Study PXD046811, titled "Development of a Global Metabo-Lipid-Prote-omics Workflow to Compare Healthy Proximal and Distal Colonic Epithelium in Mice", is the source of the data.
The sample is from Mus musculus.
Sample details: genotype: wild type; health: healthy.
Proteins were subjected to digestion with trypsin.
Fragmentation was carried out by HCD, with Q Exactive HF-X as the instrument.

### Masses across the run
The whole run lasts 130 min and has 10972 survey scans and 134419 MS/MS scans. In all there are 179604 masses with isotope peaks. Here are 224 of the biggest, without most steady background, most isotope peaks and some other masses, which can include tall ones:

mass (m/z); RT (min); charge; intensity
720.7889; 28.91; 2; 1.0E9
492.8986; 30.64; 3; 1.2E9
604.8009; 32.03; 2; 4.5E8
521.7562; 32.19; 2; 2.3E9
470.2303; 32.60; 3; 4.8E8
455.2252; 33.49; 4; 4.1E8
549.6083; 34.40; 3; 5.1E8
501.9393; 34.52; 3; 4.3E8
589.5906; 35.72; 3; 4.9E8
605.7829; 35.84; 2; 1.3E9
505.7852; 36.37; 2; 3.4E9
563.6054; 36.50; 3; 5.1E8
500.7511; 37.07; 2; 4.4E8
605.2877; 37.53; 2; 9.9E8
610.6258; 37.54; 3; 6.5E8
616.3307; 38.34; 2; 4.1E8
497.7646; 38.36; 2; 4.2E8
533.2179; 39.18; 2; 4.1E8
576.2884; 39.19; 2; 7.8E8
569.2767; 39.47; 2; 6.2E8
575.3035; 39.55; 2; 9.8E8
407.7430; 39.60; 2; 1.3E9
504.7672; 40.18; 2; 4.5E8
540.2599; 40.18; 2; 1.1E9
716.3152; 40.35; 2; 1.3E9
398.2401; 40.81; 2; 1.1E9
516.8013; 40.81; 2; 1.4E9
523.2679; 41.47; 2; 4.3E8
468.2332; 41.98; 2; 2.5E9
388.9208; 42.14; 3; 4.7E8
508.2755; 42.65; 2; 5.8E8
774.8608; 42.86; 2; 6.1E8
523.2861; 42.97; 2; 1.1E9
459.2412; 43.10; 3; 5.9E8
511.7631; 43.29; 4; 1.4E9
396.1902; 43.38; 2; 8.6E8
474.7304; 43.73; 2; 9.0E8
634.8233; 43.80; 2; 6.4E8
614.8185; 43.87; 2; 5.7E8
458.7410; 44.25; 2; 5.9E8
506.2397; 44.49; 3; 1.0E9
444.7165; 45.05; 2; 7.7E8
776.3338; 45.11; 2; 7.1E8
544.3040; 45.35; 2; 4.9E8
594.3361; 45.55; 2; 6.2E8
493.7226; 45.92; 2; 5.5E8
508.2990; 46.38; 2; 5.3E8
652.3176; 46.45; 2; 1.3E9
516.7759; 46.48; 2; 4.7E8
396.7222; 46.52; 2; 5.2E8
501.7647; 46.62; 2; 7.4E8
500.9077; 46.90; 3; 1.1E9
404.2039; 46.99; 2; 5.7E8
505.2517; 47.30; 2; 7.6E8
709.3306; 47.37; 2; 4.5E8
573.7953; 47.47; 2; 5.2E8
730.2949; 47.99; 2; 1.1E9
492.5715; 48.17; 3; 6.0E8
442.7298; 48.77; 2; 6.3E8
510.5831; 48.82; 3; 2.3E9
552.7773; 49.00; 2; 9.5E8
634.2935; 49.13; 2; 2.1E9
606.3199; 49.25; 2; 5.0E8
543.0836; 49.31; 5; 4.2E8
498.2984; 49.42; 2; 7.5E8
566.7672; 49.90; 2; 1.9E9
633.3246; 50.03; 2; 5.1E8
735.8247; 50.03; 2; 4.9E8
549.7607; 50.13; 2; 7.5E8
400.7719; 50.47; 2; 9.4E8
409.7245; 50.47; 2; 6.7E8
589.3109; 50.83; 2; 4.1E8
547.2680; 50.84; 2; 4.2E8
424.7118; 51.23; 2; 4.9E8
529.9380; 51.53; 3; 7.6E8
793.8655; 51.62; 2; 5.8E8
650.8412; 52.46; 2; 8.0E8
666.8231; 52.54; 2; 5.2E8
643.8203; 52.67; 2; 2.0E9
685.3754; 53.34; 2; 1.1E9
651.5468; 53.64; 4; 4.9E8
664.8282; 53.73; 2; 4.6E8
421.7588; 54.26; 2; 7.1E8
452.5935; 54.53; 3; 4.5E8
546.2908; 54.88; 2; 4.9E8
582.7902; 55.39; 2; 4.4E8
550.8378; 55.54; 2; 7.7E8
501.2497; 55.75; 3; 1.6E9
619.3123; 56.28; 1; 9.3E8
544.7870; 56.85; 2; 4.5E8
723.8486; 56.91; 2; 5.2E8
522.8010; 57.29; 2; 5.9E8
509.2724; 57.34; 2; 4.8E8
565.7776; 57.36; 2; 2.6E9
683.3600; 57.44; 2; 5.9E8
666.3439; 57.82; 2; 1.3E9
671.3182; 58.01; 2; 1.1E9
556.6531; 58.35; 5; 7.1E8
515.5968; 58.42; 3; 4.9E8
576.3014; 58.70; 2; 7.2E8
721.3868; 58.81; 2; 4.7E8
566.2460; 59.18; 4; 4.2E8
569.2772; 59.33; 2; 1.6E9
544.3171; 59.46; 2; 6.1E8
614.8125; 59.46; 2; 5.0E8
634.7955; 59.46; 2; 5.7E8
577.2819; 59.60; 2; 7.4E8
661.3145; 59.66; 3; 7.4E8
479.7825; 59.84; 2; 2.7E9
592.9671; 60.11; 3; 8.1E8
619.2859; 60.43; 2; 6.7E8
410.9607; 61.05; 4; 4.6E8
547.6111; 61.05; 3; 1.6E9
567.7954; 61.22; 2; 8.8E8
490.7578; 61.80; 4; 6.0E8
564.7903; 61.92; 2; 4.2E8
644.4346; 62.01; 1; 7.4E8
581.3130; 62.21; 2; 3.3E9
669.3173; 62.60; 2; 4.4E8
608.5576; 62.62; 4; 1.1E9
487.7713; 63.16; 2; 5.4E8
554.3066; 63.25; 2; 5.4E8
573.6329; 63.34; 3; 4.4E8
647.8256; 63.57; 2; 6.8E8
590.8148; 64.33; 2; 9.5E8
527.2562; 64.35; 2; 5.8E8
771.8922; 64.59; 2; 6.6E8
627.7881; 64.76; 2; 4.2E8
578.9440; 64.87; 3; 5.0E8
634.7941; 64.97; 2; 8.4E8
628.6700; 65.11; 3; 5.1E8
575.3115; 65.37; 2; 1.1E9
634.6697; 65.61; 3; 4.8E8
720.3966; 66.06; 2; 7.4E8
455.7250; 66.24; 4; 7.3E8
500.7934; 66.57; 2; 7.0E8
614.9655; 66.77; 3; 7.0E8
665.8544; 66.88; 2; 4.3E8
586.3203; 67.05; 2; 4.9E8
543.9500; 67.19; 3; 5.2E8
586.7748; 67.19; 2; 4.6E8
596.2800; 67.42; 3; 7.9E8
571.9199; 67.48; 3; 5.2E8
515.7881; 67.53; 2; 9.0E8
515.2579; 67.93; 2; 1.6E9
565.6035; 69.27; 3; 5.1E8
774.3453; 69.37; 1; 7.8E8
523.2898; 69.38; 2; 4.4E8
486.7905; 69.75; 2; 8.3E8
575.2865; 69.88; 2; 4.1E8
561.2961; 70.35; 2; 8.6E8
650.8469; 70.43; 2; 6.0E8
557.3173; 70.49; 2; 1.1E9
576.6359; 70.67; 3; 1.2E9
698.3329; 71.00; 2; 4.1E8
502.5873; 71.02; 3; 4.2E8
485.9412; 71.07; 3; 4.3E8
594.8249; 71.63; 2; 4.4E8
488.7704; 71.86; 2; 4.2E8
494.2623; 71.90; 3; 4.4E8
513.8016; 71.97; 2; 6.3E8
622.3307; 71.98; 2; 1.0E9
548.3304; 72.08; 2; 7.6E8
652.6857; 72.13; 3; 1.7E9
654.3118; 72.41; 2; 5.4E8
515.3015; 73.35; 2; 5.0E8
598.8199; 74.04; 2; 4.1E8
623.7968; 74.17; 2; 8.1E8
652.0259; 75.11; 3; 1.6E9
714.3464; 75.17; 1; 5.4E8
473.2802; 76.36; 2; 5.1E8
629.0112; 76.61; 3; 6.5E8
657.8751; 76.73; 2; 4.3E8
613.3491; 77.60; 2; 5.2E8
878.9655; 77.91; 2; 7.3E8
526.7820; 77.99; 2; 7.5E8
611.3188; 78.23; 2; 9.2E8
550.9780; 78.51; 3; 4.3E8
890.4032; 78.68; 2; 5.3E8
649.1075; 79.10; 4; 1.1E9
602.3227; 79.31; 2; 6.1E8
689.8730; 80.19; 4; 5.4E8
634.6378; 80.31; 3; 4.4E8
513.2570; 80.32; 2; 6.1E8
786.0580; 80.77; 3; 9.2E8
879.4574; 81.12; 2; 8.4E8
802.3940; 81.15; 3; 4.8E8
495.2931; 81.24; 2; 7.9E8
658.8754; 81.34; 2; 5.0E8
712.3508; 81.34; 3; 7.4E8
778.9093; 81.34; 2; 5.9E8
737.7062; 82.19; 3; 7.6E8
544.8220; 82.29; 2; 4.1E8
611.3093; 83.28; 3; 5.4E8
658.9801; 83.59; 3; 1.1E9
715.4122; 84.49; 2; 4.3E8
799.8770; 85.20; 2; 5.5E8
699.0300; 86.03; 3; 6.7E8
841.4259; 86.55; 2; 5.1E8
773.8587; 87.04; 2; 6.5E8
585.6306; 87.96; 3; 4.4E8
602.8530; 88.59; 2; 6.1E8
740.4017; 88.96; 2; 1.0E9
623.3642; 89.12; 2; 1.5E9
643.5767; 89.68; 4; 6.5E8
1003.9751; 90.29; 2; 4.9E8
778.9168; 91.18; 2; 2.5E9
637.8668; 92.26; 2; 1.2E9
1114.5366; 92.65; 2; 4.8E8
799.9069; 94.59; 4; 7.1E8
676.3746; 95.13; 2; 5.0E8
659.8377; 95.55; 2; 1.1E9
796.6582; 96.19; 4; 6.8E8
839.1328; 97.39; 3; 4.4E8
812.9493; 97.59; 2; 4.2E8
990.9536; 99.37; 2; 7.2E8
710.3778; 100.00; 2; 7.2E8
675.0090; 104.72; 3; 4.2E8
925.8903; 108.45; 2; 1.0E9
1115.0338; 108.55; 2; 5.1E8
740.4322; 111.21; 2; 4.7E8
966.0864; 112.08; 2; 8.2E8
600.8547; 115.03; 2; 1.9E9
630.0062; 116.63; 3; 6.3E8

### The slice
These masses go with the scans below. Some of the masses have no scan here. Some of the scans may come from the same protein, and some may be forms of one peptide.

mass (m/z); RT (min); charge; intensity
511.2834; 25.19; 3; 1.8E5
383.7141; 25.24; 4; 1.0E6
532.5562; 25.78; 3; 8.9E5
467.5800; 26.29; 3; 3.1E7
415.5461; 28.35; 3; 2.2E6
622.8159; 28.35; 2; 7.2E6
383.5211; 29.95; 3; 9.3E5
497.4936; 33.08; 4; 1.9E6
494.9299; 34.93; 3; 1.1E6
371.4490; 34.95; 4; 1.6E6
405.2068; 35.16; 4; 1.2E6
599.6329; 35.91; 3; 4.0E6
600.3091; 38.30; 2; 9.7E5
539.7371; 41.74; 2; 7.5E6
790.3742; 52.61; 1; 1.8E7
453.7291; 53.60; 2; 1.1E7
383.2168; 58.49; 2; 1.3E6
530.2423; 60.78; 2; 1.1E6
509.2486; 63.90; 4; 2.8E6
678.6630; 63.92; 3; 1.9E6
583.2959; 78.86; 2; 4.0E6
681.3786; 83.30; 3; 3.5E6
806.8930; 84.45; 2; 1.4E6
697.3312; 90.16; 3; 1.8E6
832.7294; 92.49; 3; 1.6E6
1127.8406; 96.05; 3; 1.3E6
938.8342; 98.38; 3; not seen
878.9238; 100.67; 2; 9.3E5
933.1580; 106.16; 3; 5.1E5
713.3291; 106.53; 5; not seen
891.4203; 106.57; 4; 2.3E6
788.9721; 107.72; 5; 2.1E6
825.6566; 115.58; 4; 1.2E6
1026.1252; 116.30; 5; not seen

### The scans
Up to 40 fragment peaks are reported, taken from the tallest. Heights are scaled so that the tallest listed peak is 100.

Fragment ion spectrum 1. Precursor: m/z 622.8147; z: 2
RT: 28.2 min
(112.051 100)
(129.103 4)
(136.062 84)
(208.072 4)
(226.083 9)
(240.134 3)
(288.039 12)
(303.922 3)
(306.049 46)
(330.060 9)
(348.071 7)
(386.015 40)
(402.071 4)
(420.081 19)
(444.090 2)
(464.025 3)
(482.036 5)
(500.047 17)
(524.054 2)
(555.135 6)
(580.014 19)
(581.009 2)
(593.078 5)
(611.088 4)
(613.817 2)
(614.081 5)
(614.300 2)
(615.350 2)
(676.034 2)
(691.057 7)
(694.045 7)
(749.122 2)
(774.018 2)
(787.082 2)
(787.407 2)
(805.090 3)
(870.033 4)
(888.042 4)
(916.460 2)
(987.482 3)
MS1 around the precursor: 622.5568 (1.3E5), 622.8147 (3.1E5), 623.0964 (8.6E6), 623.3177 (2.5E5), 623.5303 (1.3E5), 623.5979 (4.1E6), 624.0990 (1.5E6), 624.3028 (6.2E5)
Assignment: EKAEGDAAALNR, 0.85; or something unlisted, 0.15
Source protein: Tropomyosin alpha-4 chain (Tpm4, Q6IRU2)
Annotation:
240.134,b2-H2O
613.817,prec-H2O++
614.300,prec-NH3++
615.350,y6
787.407,y8
916.460,y9
987.482,y10

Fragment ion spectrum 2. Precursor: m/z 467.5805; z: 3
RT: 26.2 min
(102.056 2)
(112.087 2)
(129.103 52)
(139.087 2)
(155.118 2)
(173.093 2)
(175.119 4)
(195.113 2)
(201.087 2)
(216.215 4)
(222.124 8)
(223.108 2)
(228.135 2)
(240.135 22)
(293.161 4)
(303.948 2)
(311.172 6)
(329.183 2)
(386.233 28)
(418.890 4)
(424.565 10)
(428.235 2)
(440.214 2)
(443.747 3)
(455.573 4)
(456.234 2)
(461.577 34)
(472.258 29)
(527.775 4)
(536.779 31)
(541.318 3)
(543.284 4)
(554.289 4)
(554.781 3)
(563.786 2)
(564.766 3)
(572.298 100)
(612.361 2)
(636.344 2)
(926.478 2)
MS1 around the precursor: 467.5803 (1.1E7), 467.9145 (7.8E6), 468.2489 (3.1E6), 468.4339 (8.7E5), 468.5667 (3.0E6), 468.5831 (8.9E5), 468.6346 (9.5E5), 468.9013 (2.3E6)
Assignment: EKAEGDAAALNRR, 0.99
Source protein: Tropomyosin alpha-4 chain (Tpm4, Q6IRU2)
Annotation:
102.056,a1
112.087,immonium R-NH3
173.093,internal AE-CO
175.119,y1
201.087,internal AE
228.135,internal LN
240.135,b2-H2O
311.172,b3-H2O
329.183,b3
386.233,y7++
424.565,y12+++
428.235,y3-NH3
440.214,b4-H2O
443.747,y8++
461.577,prec-H2O+++
472.258,y9++
527.775,y10-H2O++
536.779,y10++
541.318,y4-NH3
563.786,y11-NH3++
572.298,y11++
612.361,y5-NH3
636.344,y12++
926.478,y9-NH3

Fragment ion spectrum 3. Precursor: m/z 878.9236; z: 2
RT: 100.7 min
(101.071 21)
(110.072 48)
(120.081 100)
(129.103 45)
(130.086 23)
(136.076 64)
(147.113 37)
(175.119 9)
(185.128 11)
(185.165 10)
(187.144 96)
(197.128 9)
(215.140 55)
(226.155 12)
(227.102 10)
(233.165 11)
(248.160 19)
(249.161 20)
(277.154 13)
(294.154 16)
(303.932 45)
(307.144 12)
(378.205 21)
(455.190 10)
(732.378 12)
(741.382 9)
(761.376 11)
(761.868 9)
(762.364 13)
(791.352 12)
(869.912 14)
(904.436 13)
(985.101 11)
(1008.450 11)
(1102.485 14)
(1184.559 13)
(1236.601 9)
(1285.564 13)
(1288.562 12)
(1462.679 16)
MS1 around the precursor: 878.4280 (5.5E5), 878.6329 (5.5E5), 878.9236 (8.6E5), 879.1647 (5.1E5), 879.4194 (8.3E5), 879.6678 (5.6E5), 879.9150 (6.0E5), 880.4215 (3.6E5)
Assignment: KPELWSDNFMDFVK at M+1, 0.85; or something unlisted, 0.15
Source protein: Serine/threonine-protein kinase 4 (Stk4, Q9JI11)
Annotation:
120.081,immonium F
129.103,y1-H2O
130.086,y1-NH3
147.113,y1
226.155,b2
741.382,b6
869.912,prec-NH3++
1102.485,y9
1288.562,y10

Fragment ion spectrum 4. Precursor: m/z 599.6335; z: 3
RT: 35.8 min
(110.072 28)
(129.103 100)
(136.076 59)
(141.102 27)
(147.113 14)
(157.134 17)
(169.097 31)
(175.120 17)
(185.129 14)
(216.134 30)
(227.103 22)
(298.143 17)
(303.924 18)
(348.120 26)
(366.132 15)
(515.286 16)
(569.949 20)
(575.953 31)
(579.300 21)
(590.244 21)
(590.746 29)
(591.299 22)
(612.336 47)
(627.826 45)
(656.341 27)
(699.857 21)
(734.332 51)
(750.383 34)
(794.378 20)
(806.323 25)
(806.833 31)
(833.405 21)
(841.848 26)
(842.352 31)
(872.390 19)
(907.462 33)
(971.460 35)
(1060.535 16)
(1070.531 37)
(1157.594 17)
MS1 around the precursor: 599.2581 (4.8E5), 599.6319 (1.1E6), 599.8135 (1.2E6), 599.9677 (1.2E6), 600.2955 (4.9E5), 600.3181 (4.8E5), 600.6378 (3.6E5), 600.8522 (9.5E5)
Assignment: APETSGPPPVDHPPPSSK, 0.99
Source protein: Steroid receptor RNA activator 1 (Sra1, Q80VJ2)
Annotation:
110.072,immonium H
129.103,y1-H2O
141.102,a2
147.113,y1
169.097,b2
216.134,y2-H2O
298.143,b3
515.286,y5
575.953,y17+++
579.300,y11++
612.336,y6
627.826,y12++
656.341,y13++
699.857,y14++
750.383,y15++
1060.535,y10
1157.594,y11

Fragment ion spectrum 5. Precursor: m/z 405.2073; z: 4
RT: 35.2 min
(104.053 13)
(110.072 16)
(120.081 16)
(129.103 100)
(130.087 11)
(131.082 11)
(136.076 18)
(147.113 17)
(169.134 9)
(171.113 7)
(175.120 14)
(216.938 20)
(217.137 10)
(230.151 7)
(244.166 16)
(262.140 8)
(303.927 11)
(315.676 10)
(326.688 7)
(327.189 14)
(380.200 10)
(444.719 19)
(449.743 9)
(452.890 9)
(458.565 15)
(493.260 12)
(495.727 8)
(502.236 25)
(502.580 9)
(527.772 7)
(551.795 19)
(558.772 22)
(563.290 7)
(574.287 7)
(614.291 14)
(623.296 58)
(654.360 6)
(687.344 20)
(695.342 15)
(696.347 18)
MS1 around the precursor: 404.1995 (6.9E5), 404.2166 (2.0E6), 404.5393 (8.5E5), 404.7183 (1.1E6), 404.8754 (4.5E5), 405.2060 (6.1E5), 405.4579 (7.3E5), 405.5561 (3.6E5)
Assignment: IMKELDEEGNQRR, 0.99
Source protein: Rho-associated protein kinase 1 (Rock1, P70335)
Annotation:
104.053,immonium M
175.120,y1
217.137,a2
315.676,y5++
380.200,y6++
444.719,y7++
458.565,y11+++
502.236,y8++
558.772,y9++
614.291,y10-H2O++
623.296,y10++
687.344,y11++

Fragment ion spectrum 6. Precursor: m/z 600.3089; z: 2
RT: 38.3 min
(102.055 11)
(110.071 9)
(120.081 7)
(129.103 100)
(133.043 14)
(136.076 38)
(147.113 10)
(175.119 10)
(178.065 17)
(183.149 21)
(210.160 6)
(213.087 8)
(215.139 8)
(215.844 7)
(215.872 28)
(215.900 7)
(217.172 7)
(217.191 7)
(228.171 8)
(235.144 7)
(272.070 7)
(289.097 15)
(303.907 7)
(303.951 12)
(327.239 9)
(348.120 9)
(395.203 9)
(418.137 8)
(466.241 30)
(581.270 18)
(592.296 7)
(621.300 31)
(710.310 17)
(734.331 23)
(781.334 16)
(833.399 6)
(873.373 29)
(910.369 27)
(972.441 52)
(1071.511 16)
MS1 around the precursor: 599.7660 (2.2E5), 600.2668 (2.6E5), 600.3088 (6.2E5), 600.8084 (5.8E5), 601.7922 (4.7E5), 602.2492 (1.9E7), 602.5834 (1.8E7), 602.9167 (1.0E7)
Assignment: KVVYEN(+0.98)AYGR, 0.99
Source protein: Thioredoxin reductase 1, cytoplasmic (Txnrd1, Q9JMH6)
Annotation:
102.055,immonium E
136.076,immonium Y
175.119,y1
210.160,b2-H2O
228.171,b2
327.239,b3
395.203,y3
466.241,y4
581.270,y5
710.310,y6
873.373,y7
972.441,y8
1071.511,y9

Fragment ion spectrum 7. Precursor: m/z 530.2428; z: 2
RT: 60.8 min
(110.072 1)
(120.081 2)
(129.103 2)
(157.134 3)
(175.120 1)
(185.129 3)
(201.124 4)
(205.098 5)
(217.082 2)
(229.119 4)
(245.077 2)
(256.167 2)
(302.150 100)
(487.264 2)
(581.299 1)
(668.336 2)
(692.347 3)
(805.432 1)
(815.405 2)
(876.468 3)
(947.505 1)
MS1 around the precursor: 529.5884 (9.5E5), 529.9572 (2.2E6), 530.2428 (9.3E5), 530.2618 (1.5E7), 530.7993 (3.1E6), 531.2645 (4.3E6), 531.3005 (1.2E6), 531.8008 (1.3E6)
Assignment: DEFSTFGTR, 0.90
Source protein: Calcium homeostasis endoplasmic reticulum protein (Cherp, Q8CGZ0)
Annotation:
120.081,immonium F
175.120,y1
217.082,a2
245.077,b2
581.299,y5
668.336,y6
815.405,y7
Looks chimeric with: LAALSIEESK (2+, m/z 530.80): b2 185.129, b3 256.167, y6 692.347, y7 805.432, y8 876.468, y9 947.505

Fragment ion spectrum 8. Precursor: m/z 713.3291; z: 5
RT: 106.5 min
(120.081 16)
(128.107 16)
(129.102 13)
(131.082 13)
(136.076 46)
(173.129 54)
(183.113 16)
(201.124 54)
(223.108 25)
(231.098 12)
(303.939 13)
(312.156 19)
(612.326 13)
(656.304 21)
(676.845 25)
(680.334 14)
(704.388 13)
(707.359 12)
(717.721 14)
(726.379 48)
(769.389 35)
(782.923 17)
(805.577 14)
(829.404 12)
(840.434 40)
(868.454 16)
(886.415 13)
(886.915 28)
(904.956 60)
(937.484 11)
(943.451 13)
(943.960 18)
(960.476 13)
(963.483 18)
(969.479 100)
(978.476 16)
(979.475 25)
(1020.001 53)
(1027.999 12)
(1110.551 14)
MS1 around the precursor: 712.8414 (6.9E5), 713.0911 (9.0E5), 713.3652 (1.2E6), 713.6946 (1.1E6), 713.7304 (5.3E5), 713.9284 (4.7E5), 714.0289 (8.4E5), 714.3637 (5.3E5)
Assignment: ELHFEIVSYDDC(+57.02)TANEIHEILEGYQSADHK, 0.60; or something unlisted, 0.40
Source protein: Caspase-8 (Casp8, O89110), if the peptide is right
Annotation:
120.081,immonium F
129.102,y1-H2O
136.076,immonium Y
656.304,b5
769.389,b6
868.454,b7
937.484,b8-H2O
1027.999,y18++

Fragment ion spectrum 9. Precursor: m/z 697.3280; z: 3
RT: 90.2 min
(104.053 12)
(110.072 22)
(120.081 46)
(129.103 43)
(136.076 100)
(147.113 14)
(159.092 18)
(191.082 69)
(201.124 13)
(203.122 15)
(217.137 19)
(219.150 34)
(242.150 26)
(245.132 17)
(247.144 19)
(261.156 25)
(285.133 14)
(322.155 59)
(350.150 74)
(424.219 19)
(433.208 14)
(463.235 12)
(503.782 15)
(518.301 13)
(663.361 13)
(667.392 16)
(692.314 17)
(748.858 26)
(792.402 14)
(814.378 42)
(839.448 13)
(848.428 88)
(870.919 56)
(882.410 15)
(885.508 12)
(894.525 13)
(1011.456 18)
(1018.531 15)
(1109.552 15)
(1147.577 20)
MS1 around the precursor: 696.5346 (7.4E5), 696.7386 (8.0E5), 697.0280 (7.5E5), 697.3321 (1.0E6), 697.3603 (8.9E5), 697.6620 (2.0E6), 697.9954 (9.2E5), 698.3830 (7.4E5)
Assignment: YWLMLDEKEAQQMYGGK, 0.99
Source protein: Prostaglandin E synthase 2 (Ptges2, Q8BWM0)
Annotation:
104.053,immonium M
129.103,y1-H2O
136.076,immonium Y
147.113,y1
159.092,immonium W
217.137,internal LM-CO
245.132,internal LM
261.156,y3
322.155,a2
350.150,b2
424.219,y4
463.235,b3
692.314,y12++
748.858,y13++
814.378,y14++
870.919,y15++
882.410,y8
1011.456,y9

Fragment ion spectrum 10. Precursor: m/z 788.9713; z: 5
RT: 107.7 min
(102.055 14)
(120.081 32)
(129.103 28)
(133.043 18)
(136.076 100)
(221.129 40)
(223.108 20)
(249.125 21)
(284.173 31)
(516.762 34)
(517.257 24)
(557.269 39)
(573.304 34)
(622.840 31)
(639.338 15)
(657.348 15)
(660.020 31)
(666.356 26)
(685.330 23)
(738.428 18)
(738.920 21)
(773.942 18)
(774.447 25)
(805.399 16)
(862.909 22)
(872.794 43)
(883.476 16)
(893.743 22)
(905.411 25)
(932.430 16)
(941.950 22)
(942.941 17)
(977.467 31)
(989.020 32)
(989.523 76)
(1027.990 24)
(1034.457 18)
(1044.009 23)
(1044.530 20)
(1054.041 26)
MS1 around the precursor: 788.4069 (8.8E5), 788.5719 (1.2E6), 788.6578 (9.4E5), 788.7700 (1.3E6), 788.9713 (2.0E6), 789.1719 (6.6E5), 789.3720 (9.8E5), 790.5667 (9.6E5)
Assignment: TFKELHFEIVSYDDC(+57.02)TANEIHEILEGYQSADHK at M+2, 0.98
Source protein: Caspase-8 (Casp8, O89110)
Annotation:
102.055,immonium E
120.081,immonium F
129.103,y1-H2O
133.043,immonium C(cam)
136.076,immonium Y
221.129,a2
249.125,b2
284.173,y2
516.762,b8++
557.269,y5
573.304,b9++
622.840,b10++
657.348,b11-H2O++
666.356,b11++
685.330,y6
805.399,b13++
862.909,b14++
893.743,b22+++
905.411,y8
941.950,y16++
977.467,y17++
1027.990,y18++
1034.457,y9

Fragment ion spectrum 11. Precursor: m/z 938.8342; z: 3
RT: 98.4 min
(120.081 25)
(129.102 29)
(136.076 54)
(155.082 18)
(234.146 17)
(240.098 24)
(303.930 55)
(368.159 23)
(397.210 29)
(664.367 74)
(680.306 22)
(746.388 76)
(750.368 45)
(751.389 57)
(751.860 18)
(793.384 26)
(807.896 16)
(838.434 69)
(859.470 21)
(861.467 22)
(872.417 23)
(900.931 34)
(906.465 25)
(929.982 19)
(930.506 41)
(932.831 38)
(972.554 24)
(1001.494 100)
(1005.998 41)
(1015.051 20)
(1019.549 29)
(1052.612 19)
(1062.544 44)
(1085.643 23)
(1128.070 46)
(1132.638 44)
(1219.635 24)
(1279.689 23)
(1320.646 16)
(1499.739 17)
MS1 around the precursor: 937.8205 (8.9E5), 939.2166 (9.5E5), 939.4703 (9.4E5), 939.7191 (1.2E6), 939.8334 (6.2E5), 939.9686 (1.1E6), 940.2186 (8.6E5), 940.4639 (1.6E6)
Assignment: QQLDSTIGIHPVC(+57.02)AEIFTTLSVTKR, 0.90
Source protein: Thioredoxin reductase 1, cytoplasmic (Txnrd1, Q9JMH6)
Annotation:
120.081,immonium F
240.098,b2-NH3
861.467,y15++
932.831,prec-H2O+++
1005.998,b18++
1015.051,y18++
1052.612,y9
1279.689,y23++
Looks chimeric with: VGEGEHAILLLPGMLGSGK (2+, m/z 939.51): b7 680.306, y8 746.388, b8 793.384, y9 859.470, b9 906.465, y10 972.554, b10 1019.549, y11 1085.643, b11 1132.638

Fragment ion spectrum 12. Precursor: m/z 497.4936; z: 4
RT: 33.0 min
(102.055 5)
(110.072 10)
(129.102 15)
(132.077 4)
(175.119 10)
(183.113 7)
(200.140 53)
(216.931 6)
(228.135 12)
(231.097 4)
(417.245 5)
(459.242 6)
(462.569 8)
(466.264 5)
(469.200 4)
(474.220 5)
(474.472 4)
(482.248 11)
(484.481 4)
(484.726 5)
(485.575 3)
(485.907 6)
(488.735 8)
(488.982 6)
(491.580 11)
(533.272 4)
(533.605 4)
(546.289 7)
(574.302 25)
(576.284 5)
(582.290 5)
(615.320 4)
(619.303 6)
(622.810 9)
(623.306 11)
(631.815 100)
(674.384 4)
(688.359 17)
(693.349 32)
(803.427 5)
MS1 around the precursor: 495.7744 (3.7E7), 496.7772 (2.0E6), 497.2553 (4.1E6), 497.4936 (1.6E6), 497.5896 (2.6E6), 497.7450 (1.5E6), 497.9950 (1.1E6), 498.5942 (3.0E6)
Assignment: NQEEEKSGKWESLHTGK, 0.60; or something unlisted, 0.40
Source protein: Thyroid hormone receptor-associated protein 3 (Thrap3, Q569Z6), if the peptide is right
Annotation:
102.055,immonium E
110.072,immonium H
129.102,y1-H2O
582.290,y15+++
615.320,y11++

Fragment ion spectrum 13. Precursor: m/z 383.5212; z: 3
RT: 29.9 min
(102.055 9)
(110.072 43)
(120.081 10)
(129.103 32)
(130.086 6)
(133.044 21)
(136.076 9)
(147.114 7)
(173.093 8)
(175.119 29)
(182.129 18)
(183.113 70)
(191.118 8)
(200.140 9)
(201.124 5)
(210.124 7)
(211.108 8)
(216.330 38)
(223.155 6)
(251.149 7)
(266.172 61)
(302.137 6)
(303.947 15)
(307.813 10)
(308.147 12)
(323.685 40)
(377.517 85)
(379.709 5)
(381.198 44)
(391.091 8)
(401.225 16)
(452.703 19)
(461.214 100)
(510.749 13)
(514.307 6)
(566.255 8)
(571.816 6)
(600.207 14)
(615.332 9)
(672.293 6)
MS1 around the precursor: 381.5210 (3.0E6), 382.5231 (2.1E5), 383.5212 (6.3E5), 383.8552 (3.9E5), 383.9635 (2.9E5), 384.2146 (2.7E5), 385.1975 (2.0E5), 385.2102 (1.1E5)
Assignment: QVC(+57.02)DDISRR, 0.99
Source protein: Steroid receptor RNA activator 1 (Sra1, Q80VJ2)
Annotation:
133.044,immonium C(cam)
175.119,y1
183.113,internal IS-H2O
200.140,a2
201.124,internal IS
210.124,b2-H2O
211.108,b2-NH3
266.172,y4++
307.813,y7+++
308.147,y7+++ iso1
323.685,y5++
377.517,prec-H2O+++
381.198,y6++
391.091,internal C(+57.02)DD
401.225,y3-NH3
452.703,y7-NH3++
461.214,y7++
510.749,y8++
514.307,y4-NH3
600.207,b5-H2O

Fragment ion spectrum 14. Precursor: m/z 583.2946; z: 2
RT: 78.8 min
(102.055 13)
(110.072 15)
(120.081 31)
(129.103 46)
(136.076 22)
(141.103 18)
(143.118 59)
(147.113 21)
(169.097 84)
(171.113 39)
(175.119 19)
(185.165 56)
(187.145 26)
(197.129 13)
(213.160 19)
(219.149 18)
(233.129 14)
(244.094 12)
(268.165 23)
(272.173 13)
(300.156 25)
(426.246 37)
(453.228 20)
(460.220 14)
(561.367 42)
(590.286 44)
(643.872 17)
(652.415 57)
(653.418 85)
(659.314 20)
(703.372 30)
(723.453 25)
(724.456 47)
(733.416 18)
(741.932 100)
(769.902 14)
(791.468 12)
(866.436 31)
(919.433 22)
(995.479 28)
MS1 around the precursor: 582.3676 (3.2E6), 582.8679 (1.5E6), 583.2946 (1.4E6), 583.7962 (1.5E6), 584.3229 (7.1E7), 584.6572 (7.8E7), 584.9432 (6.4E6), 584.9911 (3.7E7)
Assignment: GLEYLHFMR, 0.99
Source protein: Serine/threonine-protein kinase 4 (Stk4, Q9JI11) (or a close relative)
Annotation:
102.055,immonium E
110.072,immonium H
120.081,immonium F
136.076,immonium Y
143.118,a2
171.113,b2
175.119,y1
300.156,b3
453.228,y3
590.286,y4
703.372,y5
866.436,y6
995.479,y7

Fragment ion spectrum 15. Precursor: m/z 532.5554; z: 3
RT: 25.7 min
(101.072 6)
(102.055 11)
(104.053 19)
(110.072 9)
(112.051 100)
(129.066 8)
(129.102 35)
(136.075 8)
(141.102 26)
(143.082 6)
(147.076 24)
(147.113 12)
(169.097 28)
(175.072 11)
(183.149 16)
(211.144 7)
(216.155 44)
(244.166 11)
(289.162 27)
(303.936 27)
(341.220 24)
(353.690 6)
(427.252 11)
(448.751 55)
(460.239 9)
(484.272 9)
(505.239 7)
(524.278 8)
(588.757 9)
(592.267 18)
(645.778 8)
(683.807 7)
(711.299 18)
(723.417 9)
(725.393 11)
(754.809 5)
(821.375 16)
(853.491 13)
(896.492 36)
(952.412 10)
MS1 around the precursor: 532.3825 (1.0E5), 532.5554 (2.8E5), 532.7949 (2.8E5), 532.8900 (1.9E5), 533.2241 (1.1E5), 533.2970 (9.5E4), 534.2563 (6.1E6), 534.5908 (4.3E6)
Assignment: SSMNSHMTQSTDNR, 0.99
Source protein: CDKN2A-interacting protein (Cdkn2aip, Q8BI72)
Annotation:
101.072,immonium Q
104.053,immonium M
110.072,immonium H
147.076,a2
175.072,b2
289.162,y2
505.239,y4
588.757,y10++
592.267,y5
645.778,y11++
711.299,y12++
754.809,y13++
821.375,y7
952.412,y8

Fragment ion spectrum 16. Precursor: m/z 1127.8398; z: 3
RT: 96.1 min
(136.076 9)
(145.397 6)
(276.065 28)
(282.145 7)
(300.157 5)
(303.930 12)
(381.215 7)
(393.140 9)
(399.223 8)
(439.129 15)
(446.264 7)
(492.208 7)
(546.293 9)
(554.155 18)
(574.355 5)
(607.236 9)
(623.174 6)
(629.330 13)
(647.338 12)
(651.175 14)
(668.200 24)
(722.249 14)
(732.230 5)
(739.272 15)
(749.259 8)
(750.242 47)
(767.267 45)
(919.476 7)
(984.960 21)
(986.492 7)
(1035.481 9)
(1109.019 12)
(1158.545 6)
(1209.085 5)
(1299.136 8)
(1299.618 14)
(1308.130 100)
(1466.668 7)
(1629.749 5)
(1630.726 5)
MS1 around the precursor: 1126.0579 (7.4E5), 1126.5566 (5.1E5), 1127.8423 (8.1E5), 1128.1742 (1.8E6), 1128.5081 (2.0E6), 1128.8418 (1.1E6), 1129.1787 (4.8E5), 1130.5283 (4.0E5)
Assignment: C(+57.02)DYDNVPTTVFTPLEYGC(+57.02)C(+57.02)GLSEEKAVEK, 0.99
Source protein: Thioredoxin reductase 1, cytoplasmic (Txnrd1, Q9JMH6)
Annotation:
136.076,immonium Y
276.065,b2
282.145,internal PTT-H2O
300.157,internal PTT
393.140,internal YDN
399.223,internal VPTT
439.129,b3
446.264,y4
492.208,internal YDNV
546.293,internal PTTVF
554.155,b4
574.355,y5
647.338,internal PTTVFT
651.175,b5-NH3
668.200,b5
739.272,a6
749.259,b6-H2O
750.242,b6-NH3
767.267,b6
919.476,y8
984.960,y17++
1035.481,y18++
1109.019,y19++
1158.545,y20++
1209.085,y21++
1299.618,y23-NH3++
1308.130,y23++
1466.668,y13

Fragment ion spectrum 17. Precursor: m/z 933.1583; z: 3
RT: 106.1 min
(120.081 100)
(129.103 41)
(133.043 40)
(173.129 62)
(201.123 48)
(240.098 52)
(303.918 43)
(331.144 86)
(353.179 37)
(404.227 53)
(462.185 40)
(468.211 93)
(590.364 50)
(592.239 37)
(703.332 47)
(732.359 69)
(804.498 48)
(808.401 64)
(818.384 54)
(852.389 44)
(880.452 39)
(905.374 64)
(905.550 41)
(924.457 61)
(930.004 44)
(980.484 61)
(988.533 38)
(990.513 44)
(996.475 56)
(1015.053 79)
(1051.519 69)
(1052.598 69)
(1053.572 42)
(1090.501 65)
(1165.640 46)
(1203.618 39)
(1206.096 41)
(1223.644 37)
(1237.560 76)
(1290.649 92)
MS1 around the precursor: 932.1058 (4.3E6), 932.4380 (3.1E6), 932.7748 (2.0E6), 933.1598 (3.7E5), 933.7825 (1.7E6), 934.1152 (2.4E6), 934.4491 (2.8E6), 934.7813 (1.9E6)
Assignment: (-17.03)-QQLDSTIGIHPVC(+57.02)AEIFTTLSVTKR, 0.90
Source protein: Thioredoxin reductase 1, cytoplasmic (Txnrd1, Q9JMH6)
Annotation:
120.081,immonium F
133.043,immonium C(cam)
240.098,b2
353.179,b3
468.211,b4
590.364,y5
804.498,y7
905.550,y8
930.004,y16++
1015.053,y18++
1052.598,y9
1165.640,y21++
Looks chimeric with: AVC(+57.02)MLSNTTAIAEAWAR (2+, m/z 932.95): b3 331.144, b4 462.185, y11 1203.618, y12 1290.649

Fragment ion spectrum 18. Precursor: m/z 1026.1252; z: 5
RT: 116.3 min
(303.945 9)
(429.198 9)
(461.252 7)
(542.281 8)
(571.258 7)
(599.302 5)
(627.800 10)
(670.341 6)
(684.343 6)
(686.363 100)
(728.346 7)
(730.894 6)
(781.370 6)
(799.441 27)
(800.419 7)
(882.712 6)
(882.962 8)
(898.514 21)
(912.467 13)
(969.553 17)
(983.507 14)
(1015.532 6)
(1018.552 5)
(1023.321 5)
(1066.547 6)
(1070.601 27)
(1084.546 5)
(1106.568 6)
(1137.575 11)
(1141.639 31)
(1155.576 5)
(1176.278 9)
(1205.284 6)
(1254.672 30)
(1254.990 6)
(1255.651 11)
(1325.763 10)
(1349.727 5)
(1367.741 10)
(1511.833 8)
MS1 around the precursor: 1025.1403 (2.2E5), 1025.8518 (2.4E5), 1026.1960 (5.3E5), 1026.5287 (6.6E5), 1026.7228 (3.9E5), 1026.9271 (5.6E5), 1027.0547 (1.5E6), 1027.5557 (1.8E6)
Assignment: no confident match
Seems to contain ions of: EIADLGEALATAVIPQWQK (2+, m/z 1027.06): b4 429.198, y3 461.252, b5 542.281, b6 599.302, y5 686.363, b7 728.346, y6 799.441, y7 898.514, b9 912.467, y8 969.553, b10 983.507, y9 1070.601, b11 1084.546, y10 1141.639, y12 1325.763, b14 1367.741

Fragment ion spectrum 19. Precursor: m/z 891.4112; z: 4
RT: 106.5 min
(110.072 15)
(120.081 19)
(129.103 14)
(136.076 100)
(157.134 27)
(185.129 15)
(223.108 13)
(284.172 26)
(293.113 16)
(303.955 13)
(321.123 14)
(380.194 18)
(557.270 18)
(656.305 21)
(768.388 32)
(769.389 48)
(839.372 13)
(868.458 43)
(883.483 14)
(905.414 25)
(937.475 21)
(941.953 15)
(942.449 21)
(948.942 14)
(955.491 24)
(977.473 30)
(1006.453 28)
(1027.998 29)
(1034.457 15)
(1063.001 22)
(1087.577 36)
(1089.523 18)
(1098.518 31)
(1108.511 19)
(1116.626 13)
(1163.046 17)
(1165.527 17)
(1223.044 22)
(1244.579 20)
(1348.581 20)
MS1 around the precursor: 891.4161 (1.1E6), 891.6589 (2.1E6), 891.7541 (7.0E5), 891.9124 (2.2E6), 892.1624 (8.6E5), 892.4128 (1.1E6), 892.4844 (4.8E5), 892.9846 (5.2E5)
Assignment: ELHFEIVSYDDC(+57.02)TANEIHEILEGYQSADHK, 0.99
Source protein: Caspase-8 (Casp8, O89110)
Annotation:
110.072,immonium H
120.081,immonium F
129.103,y1-H2O
136.076,immonium Y
284.172,y2
380.194,b3
557.270,y5
656.305,b5
769.389,b6
868.458,b7
905.414,y8
937.475,b8-H2O
941.953,y16++
942.449,y16++ iso1
955.491,b8
977.473,y17++
1027.998,y18++
1034.457,y9
1165.527,y20++
1223.044,y21++

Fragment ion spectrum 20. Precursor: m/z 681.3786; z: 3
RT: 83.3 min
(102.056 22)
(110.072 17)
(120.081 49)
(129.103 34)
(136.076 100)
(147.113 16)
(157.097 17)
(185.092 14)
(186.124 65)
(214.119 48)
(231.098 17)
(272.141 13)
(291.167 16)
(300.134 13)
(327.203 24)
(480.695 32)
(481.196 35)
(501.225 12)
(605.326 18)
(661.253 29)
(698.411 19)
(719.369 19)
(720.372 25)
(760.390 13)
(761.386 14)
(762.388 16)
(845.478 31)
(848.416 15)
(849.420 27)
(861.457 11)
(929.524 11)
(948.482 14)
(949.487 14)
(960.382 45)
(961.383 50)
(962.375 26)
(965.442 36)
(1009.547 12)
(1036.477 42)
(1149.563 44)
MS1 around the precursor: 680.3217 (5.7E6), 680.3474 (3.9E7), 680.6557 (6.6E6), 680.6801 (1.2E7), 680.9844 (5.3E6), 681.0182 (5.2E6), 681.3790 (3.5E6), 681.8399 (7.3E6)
Assignment: SPSELFAQHIVTIVHHVK, 0.60; or something unlisted, 0.40
Source protein: Thyroid hormone receptor-associated protein 3 (Thrap3, Q569Z6), if the peptide is right
Annotation:
102.056,immonium E
110.072,immonium H
120.081,immonium F
129.103,y1-H2O
147.113,y1
157.097,a2
185.092,b2
605.326,b11++
929.524,y16++
Looks chimeric with: NVLAGEVEMSWK (2+, m/z 681.84): b2 214.119, b3 327.203, y8 965.442, y9 1036.477, y10 1149.563

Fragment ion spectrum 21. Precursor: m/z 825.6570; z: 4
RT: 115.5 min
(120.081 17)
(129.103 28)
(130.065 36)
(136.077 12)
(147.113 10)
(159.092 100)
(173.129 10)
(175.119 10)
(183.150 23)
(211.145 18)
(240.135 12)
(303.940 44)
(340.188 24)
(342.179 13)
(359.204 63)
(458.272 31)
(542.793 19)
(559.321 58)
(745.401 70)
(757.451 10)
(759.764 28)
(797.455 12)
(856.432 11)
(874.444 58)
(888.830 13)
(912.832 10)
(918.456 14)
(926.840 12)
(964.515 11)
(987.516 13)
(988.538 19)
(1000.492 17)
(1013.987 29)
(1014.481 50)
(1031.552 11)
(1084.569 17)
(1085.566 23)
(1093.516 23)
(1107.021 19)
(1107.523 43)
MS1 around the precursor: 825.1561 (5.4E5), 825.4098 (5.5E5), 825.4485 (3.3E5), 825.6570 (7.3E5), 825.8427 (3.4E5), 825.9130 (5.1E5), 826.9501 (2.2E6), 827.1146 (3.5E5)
Assignment: AVEKFGEENIEVYHSFFWPLEWTVPSR at M+3, 0.70; or AVEKFGEEN(+0.98)IEVYHSFFWPLEWTVPSR at M+2, 0.20
Deamidation and a 13C precursor both add about 1 Da.
Source protein: Thioredoxin reductase 1, cytoplasmic (Txnrd1, Q9JMH6)
Annotation, taking the likeliest candidate:
120.081,immonium F
136.077,immonium Y
159.092,immonium W
175.119,y1
183.150,internal PL-CO
211.145,internal PL
340.188,internal PLE
342.179,y3-NH3
359.204,y3
458.272,y4
542.793,y9++
559.321,y5
745.401,y6
856.432,y7-H2O
874.444,y7
987.516,y8
1013.987,b17++
1014.481,b17++ iso1
1084.569,y9
1085.566,y9 iso1
1107.021,b18++
1107.523,b18++ iso1

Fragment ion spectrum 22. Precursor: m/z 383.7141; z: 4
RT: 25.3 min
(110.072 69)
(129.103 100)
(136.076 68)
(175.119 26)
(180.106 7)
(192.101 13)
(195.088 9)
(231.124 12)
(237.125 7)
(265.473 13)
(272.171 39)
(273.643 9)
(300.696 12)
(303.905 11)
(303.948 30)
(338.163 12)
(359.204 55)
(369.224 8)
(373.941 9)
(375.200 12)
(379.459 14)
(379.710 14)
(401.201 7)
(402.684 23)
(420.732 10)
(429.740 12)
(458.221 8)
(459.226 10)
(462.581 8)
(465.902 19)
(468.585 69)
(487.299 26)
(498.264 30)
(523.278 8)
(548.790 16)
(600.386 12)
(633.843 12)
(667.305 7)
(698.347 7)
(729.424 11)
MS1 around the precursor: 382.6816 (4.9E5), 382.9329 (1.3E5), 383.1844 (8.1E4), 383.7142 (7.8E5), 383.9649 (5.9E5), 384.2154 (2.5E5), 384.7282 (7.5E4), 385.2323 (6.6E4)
Assignment: KHGLTHEELKSPR, 0.99
Source protein: Thyroid hormone receptor-associated protein 3 (Thrap3, Q569Z6)
Annotation:
110.072,immonium H
175.119,y1
180.106,y3++
195.088,internal HG
272.171,y2
300.696,y5++
359.204,y3
379.459,prec-NH3++++
379.710,prec-NH3++++ iso1
420.732,y7-H2O++
429.740,y7++
458.221,b8-NH3++
468.585,y12+++
487.299,y4
498.264,y8++
523.278,b9++
548.790,y9++
600.386,y5
633.843,y11++
729.424,y6

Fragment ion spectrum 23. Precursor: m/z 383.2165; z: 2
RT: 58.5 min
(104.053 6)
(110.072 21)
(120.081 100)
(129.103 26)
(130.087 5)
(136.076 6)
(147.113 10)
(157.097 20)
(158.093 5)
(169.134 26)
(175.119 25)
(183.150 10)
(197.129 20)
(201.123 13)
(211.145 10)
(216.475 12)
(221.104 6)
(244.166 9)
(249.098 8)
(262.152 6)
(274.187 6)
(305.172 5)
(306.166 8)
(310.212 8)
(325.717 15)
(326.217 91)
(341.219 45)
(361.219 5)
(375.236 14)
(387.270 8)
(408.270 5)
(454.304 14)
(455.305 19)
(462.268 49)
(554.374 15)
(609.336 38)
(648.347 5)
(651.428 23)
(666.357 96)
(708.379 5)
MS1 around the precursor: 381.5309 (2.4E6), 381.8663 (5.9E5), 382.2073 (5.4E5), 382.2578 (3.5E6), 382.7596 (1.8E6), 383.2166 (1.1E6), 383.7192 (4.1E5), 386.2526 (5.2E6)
Assignment: VGFSLSR, 0.99
Source protein: Protein GPR108 (Gpr108, Q91WD0)
Annotation:
120.081,immonium F
129.103,a2
157.097,b2
158.093,y1-NH3
175.119,y1
201.123,internal SL
262.152,y2
305.172,y5++
375.236,y3
462.268,y4
609.336,y5
648.347,y6-H2O
666.357,y6

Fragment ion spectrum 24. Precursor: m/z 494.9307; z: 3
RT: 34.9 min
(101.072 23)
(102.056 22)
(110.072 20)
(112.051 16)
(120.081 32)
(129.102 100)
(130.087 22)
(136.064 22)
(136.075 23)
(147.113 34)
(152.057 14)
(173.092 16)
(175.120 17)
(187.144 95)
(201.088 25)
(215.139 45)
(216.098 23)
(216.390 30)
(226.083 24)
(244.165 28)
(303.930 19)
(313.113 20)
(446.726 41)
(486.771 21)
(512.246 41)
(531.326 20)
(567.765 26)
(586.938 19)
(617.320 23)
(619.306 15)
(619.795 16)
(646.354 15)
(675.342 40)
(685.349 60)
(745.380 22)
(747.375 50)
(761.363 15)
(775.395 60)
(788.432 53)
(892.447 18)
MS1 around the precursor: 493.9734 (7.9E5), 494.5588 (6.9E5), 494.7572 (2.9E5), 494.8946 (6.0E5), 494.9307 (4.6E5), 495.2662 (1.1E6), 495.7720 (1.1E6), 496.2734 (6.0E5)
Assignment: LGEENKGHQMLVK, 0.90
Source protein: Calcium homeostasis endoplasmic reticulum protein (Cherp, Q8CGZ0)
Annotation:
101.072,immonium Q
102.056,immonium E
110.072,immonium H
129.102,y1-H2O
130.087,y1-NH3
147.113,y1
619.306,b11++
685.349,y12++

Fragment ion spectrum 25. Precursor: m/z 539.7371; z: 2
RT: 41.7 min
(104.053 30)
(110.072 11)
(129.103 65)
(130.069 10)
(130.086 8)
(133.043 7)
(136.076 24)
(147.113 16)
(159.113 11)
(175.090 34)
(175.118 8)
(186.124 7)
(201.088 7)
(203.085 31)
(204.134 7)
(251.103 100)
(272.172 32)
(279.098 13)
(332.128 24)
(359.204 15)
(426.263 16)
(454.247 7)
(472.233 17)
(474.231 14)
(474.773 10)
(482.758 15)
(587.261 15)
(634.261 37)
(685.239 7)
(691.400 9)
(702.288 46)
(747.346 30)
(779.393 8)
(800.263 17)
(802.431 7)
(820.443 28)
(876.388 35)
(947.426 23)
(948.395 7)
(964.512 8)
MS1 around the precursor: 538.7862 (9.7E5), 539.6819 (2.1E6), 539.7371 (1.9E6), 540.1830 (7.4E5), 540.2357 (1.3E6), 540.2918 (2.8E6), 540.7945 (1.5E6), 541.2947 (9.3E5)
Assignment: MAELC(+57.02)DSPR, 0.99
Source protein: Caspase-8 (Casp8, O89110)
Annotation:
104.053,immonium M
133.043,immonium C(cam)
175.090,a2
175.118,y1
203.085,b2
272.172,y2
332.128,b3
359.204,y3
474.231,y4
634.261,y5
747.346,y6
876.388,y7
947.426,y8

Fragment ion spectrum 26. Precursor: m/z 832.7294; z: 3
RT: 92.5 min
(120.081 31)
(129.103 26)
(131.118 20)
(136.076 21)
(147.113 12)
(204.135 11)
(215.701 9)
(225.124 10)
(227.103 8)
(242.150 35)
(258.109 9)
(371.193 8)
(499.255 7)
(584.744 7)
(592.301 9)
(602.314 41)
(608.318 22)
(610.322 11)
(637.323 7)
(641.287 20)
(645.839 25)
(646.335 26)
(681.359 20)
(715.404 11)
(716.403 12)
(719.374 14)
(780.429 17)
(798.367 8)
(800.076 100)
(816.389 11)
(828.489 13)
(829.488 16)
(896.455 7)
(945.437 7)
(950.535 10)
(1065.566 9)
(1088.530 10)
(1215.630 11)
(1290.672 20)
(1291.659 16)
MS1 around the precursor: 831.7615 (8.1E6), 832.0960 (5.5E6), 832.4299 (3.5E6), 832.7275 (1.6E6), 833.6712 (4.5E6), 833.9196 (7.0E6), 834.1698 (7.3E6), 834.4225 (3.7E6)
Assignment: RMS(+79.97)LEGREELPPSVLDEMSLK, 0.50; or something unlisted, 0.50
Source protein: Caspase-8 (Casp8, O89110), if the peptide is right
Annotation:
129.103,y1-H2O
147.113,y1
584.744,b9++
592.301,b10-H3PO4++
608.318,y11++
641.287,b10++
681.359,y18+++
800.076,prec-H3PO4+++
896.455,b16-H3PO4++
945.437,b16++
1215.630,y11

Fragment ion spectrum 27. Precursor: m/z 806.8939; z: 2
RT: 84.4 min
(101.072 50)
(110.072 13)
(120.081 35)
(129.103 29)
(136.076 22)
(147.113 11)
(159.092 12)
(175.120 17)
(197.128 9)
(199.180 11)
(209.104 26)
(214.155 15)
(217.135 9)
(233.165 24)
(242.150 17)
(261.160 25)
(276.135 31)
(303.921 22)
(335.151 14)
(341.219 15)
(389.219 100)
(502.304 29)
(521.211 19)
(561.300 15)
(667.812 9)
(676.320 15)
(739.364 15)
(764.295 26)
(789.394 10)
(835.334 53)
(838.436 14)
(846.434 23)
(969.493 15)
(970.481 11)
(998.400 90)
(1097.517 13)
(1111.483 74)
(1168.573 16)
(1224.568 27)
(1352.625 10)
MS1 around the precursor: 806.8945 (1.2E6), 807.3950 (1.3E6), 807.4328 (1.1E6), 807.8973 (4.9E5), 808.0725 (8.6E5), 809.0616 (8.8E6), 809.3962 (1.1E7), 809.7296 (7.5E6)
Assignment: IFQILYANEGEC(+57.02)R, 0.99
Source protein: Rho-associated protein kinase 1 (Rock1, P70335)
Annotation:
101.072,immonium Q
120.081,immonium F
136.076,immonium Y
175.120,y1
214.155,internal QI-CO
233.165,a2
242.150,internal QI
261.160,b2
276.135,internal FQ
335.151,y2
389.219,b3
502.304,b4
521.211,y4
667.812,y11-H2O++
764.295,y6
835.334,y7
998.400,y8
1111.483,y9
1224.568,y10
1352.625,y11

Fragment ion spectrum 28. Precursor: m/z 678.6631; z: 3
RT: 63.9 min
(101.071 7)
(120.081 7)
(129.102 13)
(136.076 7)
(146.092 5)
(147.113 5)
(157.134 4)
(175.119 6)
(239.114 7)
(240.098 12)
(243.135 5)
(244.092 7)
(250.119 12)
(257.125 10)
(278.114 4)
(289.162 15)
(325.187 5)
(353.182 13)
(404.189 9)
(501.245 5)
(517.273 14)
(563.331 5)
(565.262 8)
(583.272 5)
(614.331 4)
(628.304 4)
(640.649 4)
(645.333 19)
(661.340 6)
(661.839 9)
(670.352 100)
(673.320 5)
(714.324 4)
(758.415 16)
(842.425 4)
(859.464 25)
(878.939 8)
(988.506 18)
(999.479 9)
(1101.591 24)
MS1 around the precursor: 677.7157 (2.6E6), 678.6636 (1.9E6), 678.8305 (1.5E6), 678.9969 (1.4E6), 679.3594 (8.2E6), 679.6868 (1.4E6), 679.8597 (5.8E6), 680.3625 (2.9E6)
Assignment: NYGWKVEDTVKHDWEK, 0.90
Source protein: Thioredoxin reductase 1, cytoplasmic (Txnrd1, Q9JMH6)
Annotation:
129.102,y1-H2O
136.076,immonium Y
147.113,y1
250.119,a2
278.114,b2
640.649,y15+++
714.324,y5
842.425,y6
878.939,y14++
Looks chimeric with: QQLETLQLDGGR (2+, m/z 679.36): y1 175.119, b2 257.125, y3 289.162, y4 404.189, y5 517.273, y6 645.333, y7 758.415, y8 859.464, y9 988.506, y10 1101.591

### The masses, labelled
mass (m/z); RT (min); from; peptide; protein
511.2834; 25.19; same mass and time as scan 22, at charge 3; KHGLTHEELKSPR; Thrap3
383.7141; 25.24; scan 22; KHGLTHEELKSPR; Thrap3
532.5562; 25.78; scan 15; SSMNSHMTQSTDNR; Cdkn2aip
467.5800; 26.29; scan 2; EKAEGDAAALNRR; Tpm4
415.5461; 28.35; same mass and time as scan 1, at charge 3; EKAEGDAAALNR; Tpm4
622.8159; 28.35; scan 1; EKAEGDAAALNR; Tpm4
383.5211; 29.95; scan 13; QVC(+57.02)DDISRR; Sra1
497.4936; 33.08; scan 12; NQEEEKSGKWESLHTGK (uncertain); Thrap3, if the peptide is right
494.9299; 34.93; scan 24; LGEENKGHQMLVK; Cherp
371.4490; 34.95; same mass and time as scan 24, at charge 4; LGEENKGHQMLVK; Cherp
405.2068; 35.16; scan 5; IMKELDEEGNQRR; Rock1
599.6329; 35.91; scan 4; APETSGPPPVDHPPPSSK; Sra1
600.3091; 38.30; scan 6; KVVYEN(+0.98)AYGR; Txnrd1
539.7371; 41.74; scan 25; MAELC(+57.02)DSPR; Casp8
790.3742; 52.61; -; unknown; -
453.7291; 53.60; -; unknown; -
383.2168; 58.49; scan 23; VGFSLSR; Gpr108
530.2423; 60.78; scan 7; DEFSTFGTR; Cherp
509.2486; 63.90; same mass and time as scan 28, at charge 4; NYGWKVEDTVKHDWEK; Txnrd1
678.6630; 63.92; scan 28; NYGWKVEDTVKHDWEK; Txnrd1
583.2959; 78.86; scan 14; GLEYLHFMR; Stk4 (or a close relative)
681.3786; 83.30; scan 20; SPSELFAQHIVTIVHHVK (uncertain); Thrap3, if the peptide is right
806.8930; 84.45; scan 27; IFQILYANEGEC(+57.02)R; Rock1
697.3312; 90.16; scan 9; YWLMLDEKEAQQMYGGK; Ptges2
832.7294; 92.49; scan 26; RMS(+79.97)LEGREELPPSVLDEMSLK (uncertain); Casp8, if the peptide is right
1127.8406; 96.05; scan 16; C(+57.02)DYDNVPTTVFTPLEYGC(+57.02)C(+57.02)GLSEEKAVEK; Txnrd1
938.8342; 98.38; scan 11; QQLDSTIGIHPVC(+57.02)AEIFTTLSVTKR; Txnrd1
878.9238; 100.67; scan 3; KPELWSDNFMDFVK at M+1; Stk4
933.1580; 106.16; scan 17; (-17.03)-QQLDSTIGIHPVC(+57.02)AEIFTTLSVTKR; Txnrd1
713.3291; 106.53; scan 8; ELHFEIVSYDDC(+57.02)TANEIHEILEGYQSADHK (uncertain); Casp8, if the peptide is right
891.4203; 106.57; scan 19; ELHFEIVSYDDC(+57.02)TANEIHEILEGYQSADHK; Casp8
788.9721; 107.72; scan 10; TFKELHFEIVSYDDC(+57.02)TANEIHEILEGYQSADHK at M+2; Casp8
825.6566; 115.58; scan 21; AVEKFGEENIEVYHSFFWPLEWTVPSR at M+3 (uncertain); Txnrd1
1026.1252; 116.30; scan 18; unknown; -

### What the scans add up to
- Scans 1 and 2: 2 peptides of Tropomyosin alpha-4 chain (Tpm4, Q6IRU2). These scans cover residues 43-55 of its 248 residues.
- Scans 3 and 14: 2 peptides of Serine/threonine-protein kinase 4 (Stk4, Q9JI11). These scans cover residues 136-144 and 246-259 of its 487 residues. 1 of the peptides could also come from a close relative.
- Scans 4 and 13: 2 peptides of Steroid receptor RNA activator 1 (Sra1, Q80VJ2). These scans cover residues 51-68 and 118-126 of its 220 residues.
- Scans 5 and 27: 2 peptides of Rho-associated protein kinase 1 (Rock1, P70335). These scans cover residues 463-475 and 1195-1207 of its 1354 residues.
- Scans 6, 11, 16, 17, 21 and 28: 5 peptides of Thioredoxin reductase 1, cytoplasmic (Txnrd1, Q9JMH6). These scans cover residues 199-214, 238-247, 479-530 and 577-601 of its 613 residues.
- Scans 7 and 24: 2 peptides of Calcium homeostasis endoplasmic reticulum protein (Cherp, Q8CGZ0). These scans cover residues 848-860 and 922-930 of its 936 residues.
- Scans 10, 19 and 25: 3 peptides of Caspase-8 (Casp8, O89110). These scans cover residues 207-215 and 275-307 of its 480 residues. Scans 8 and 26 may belong here too.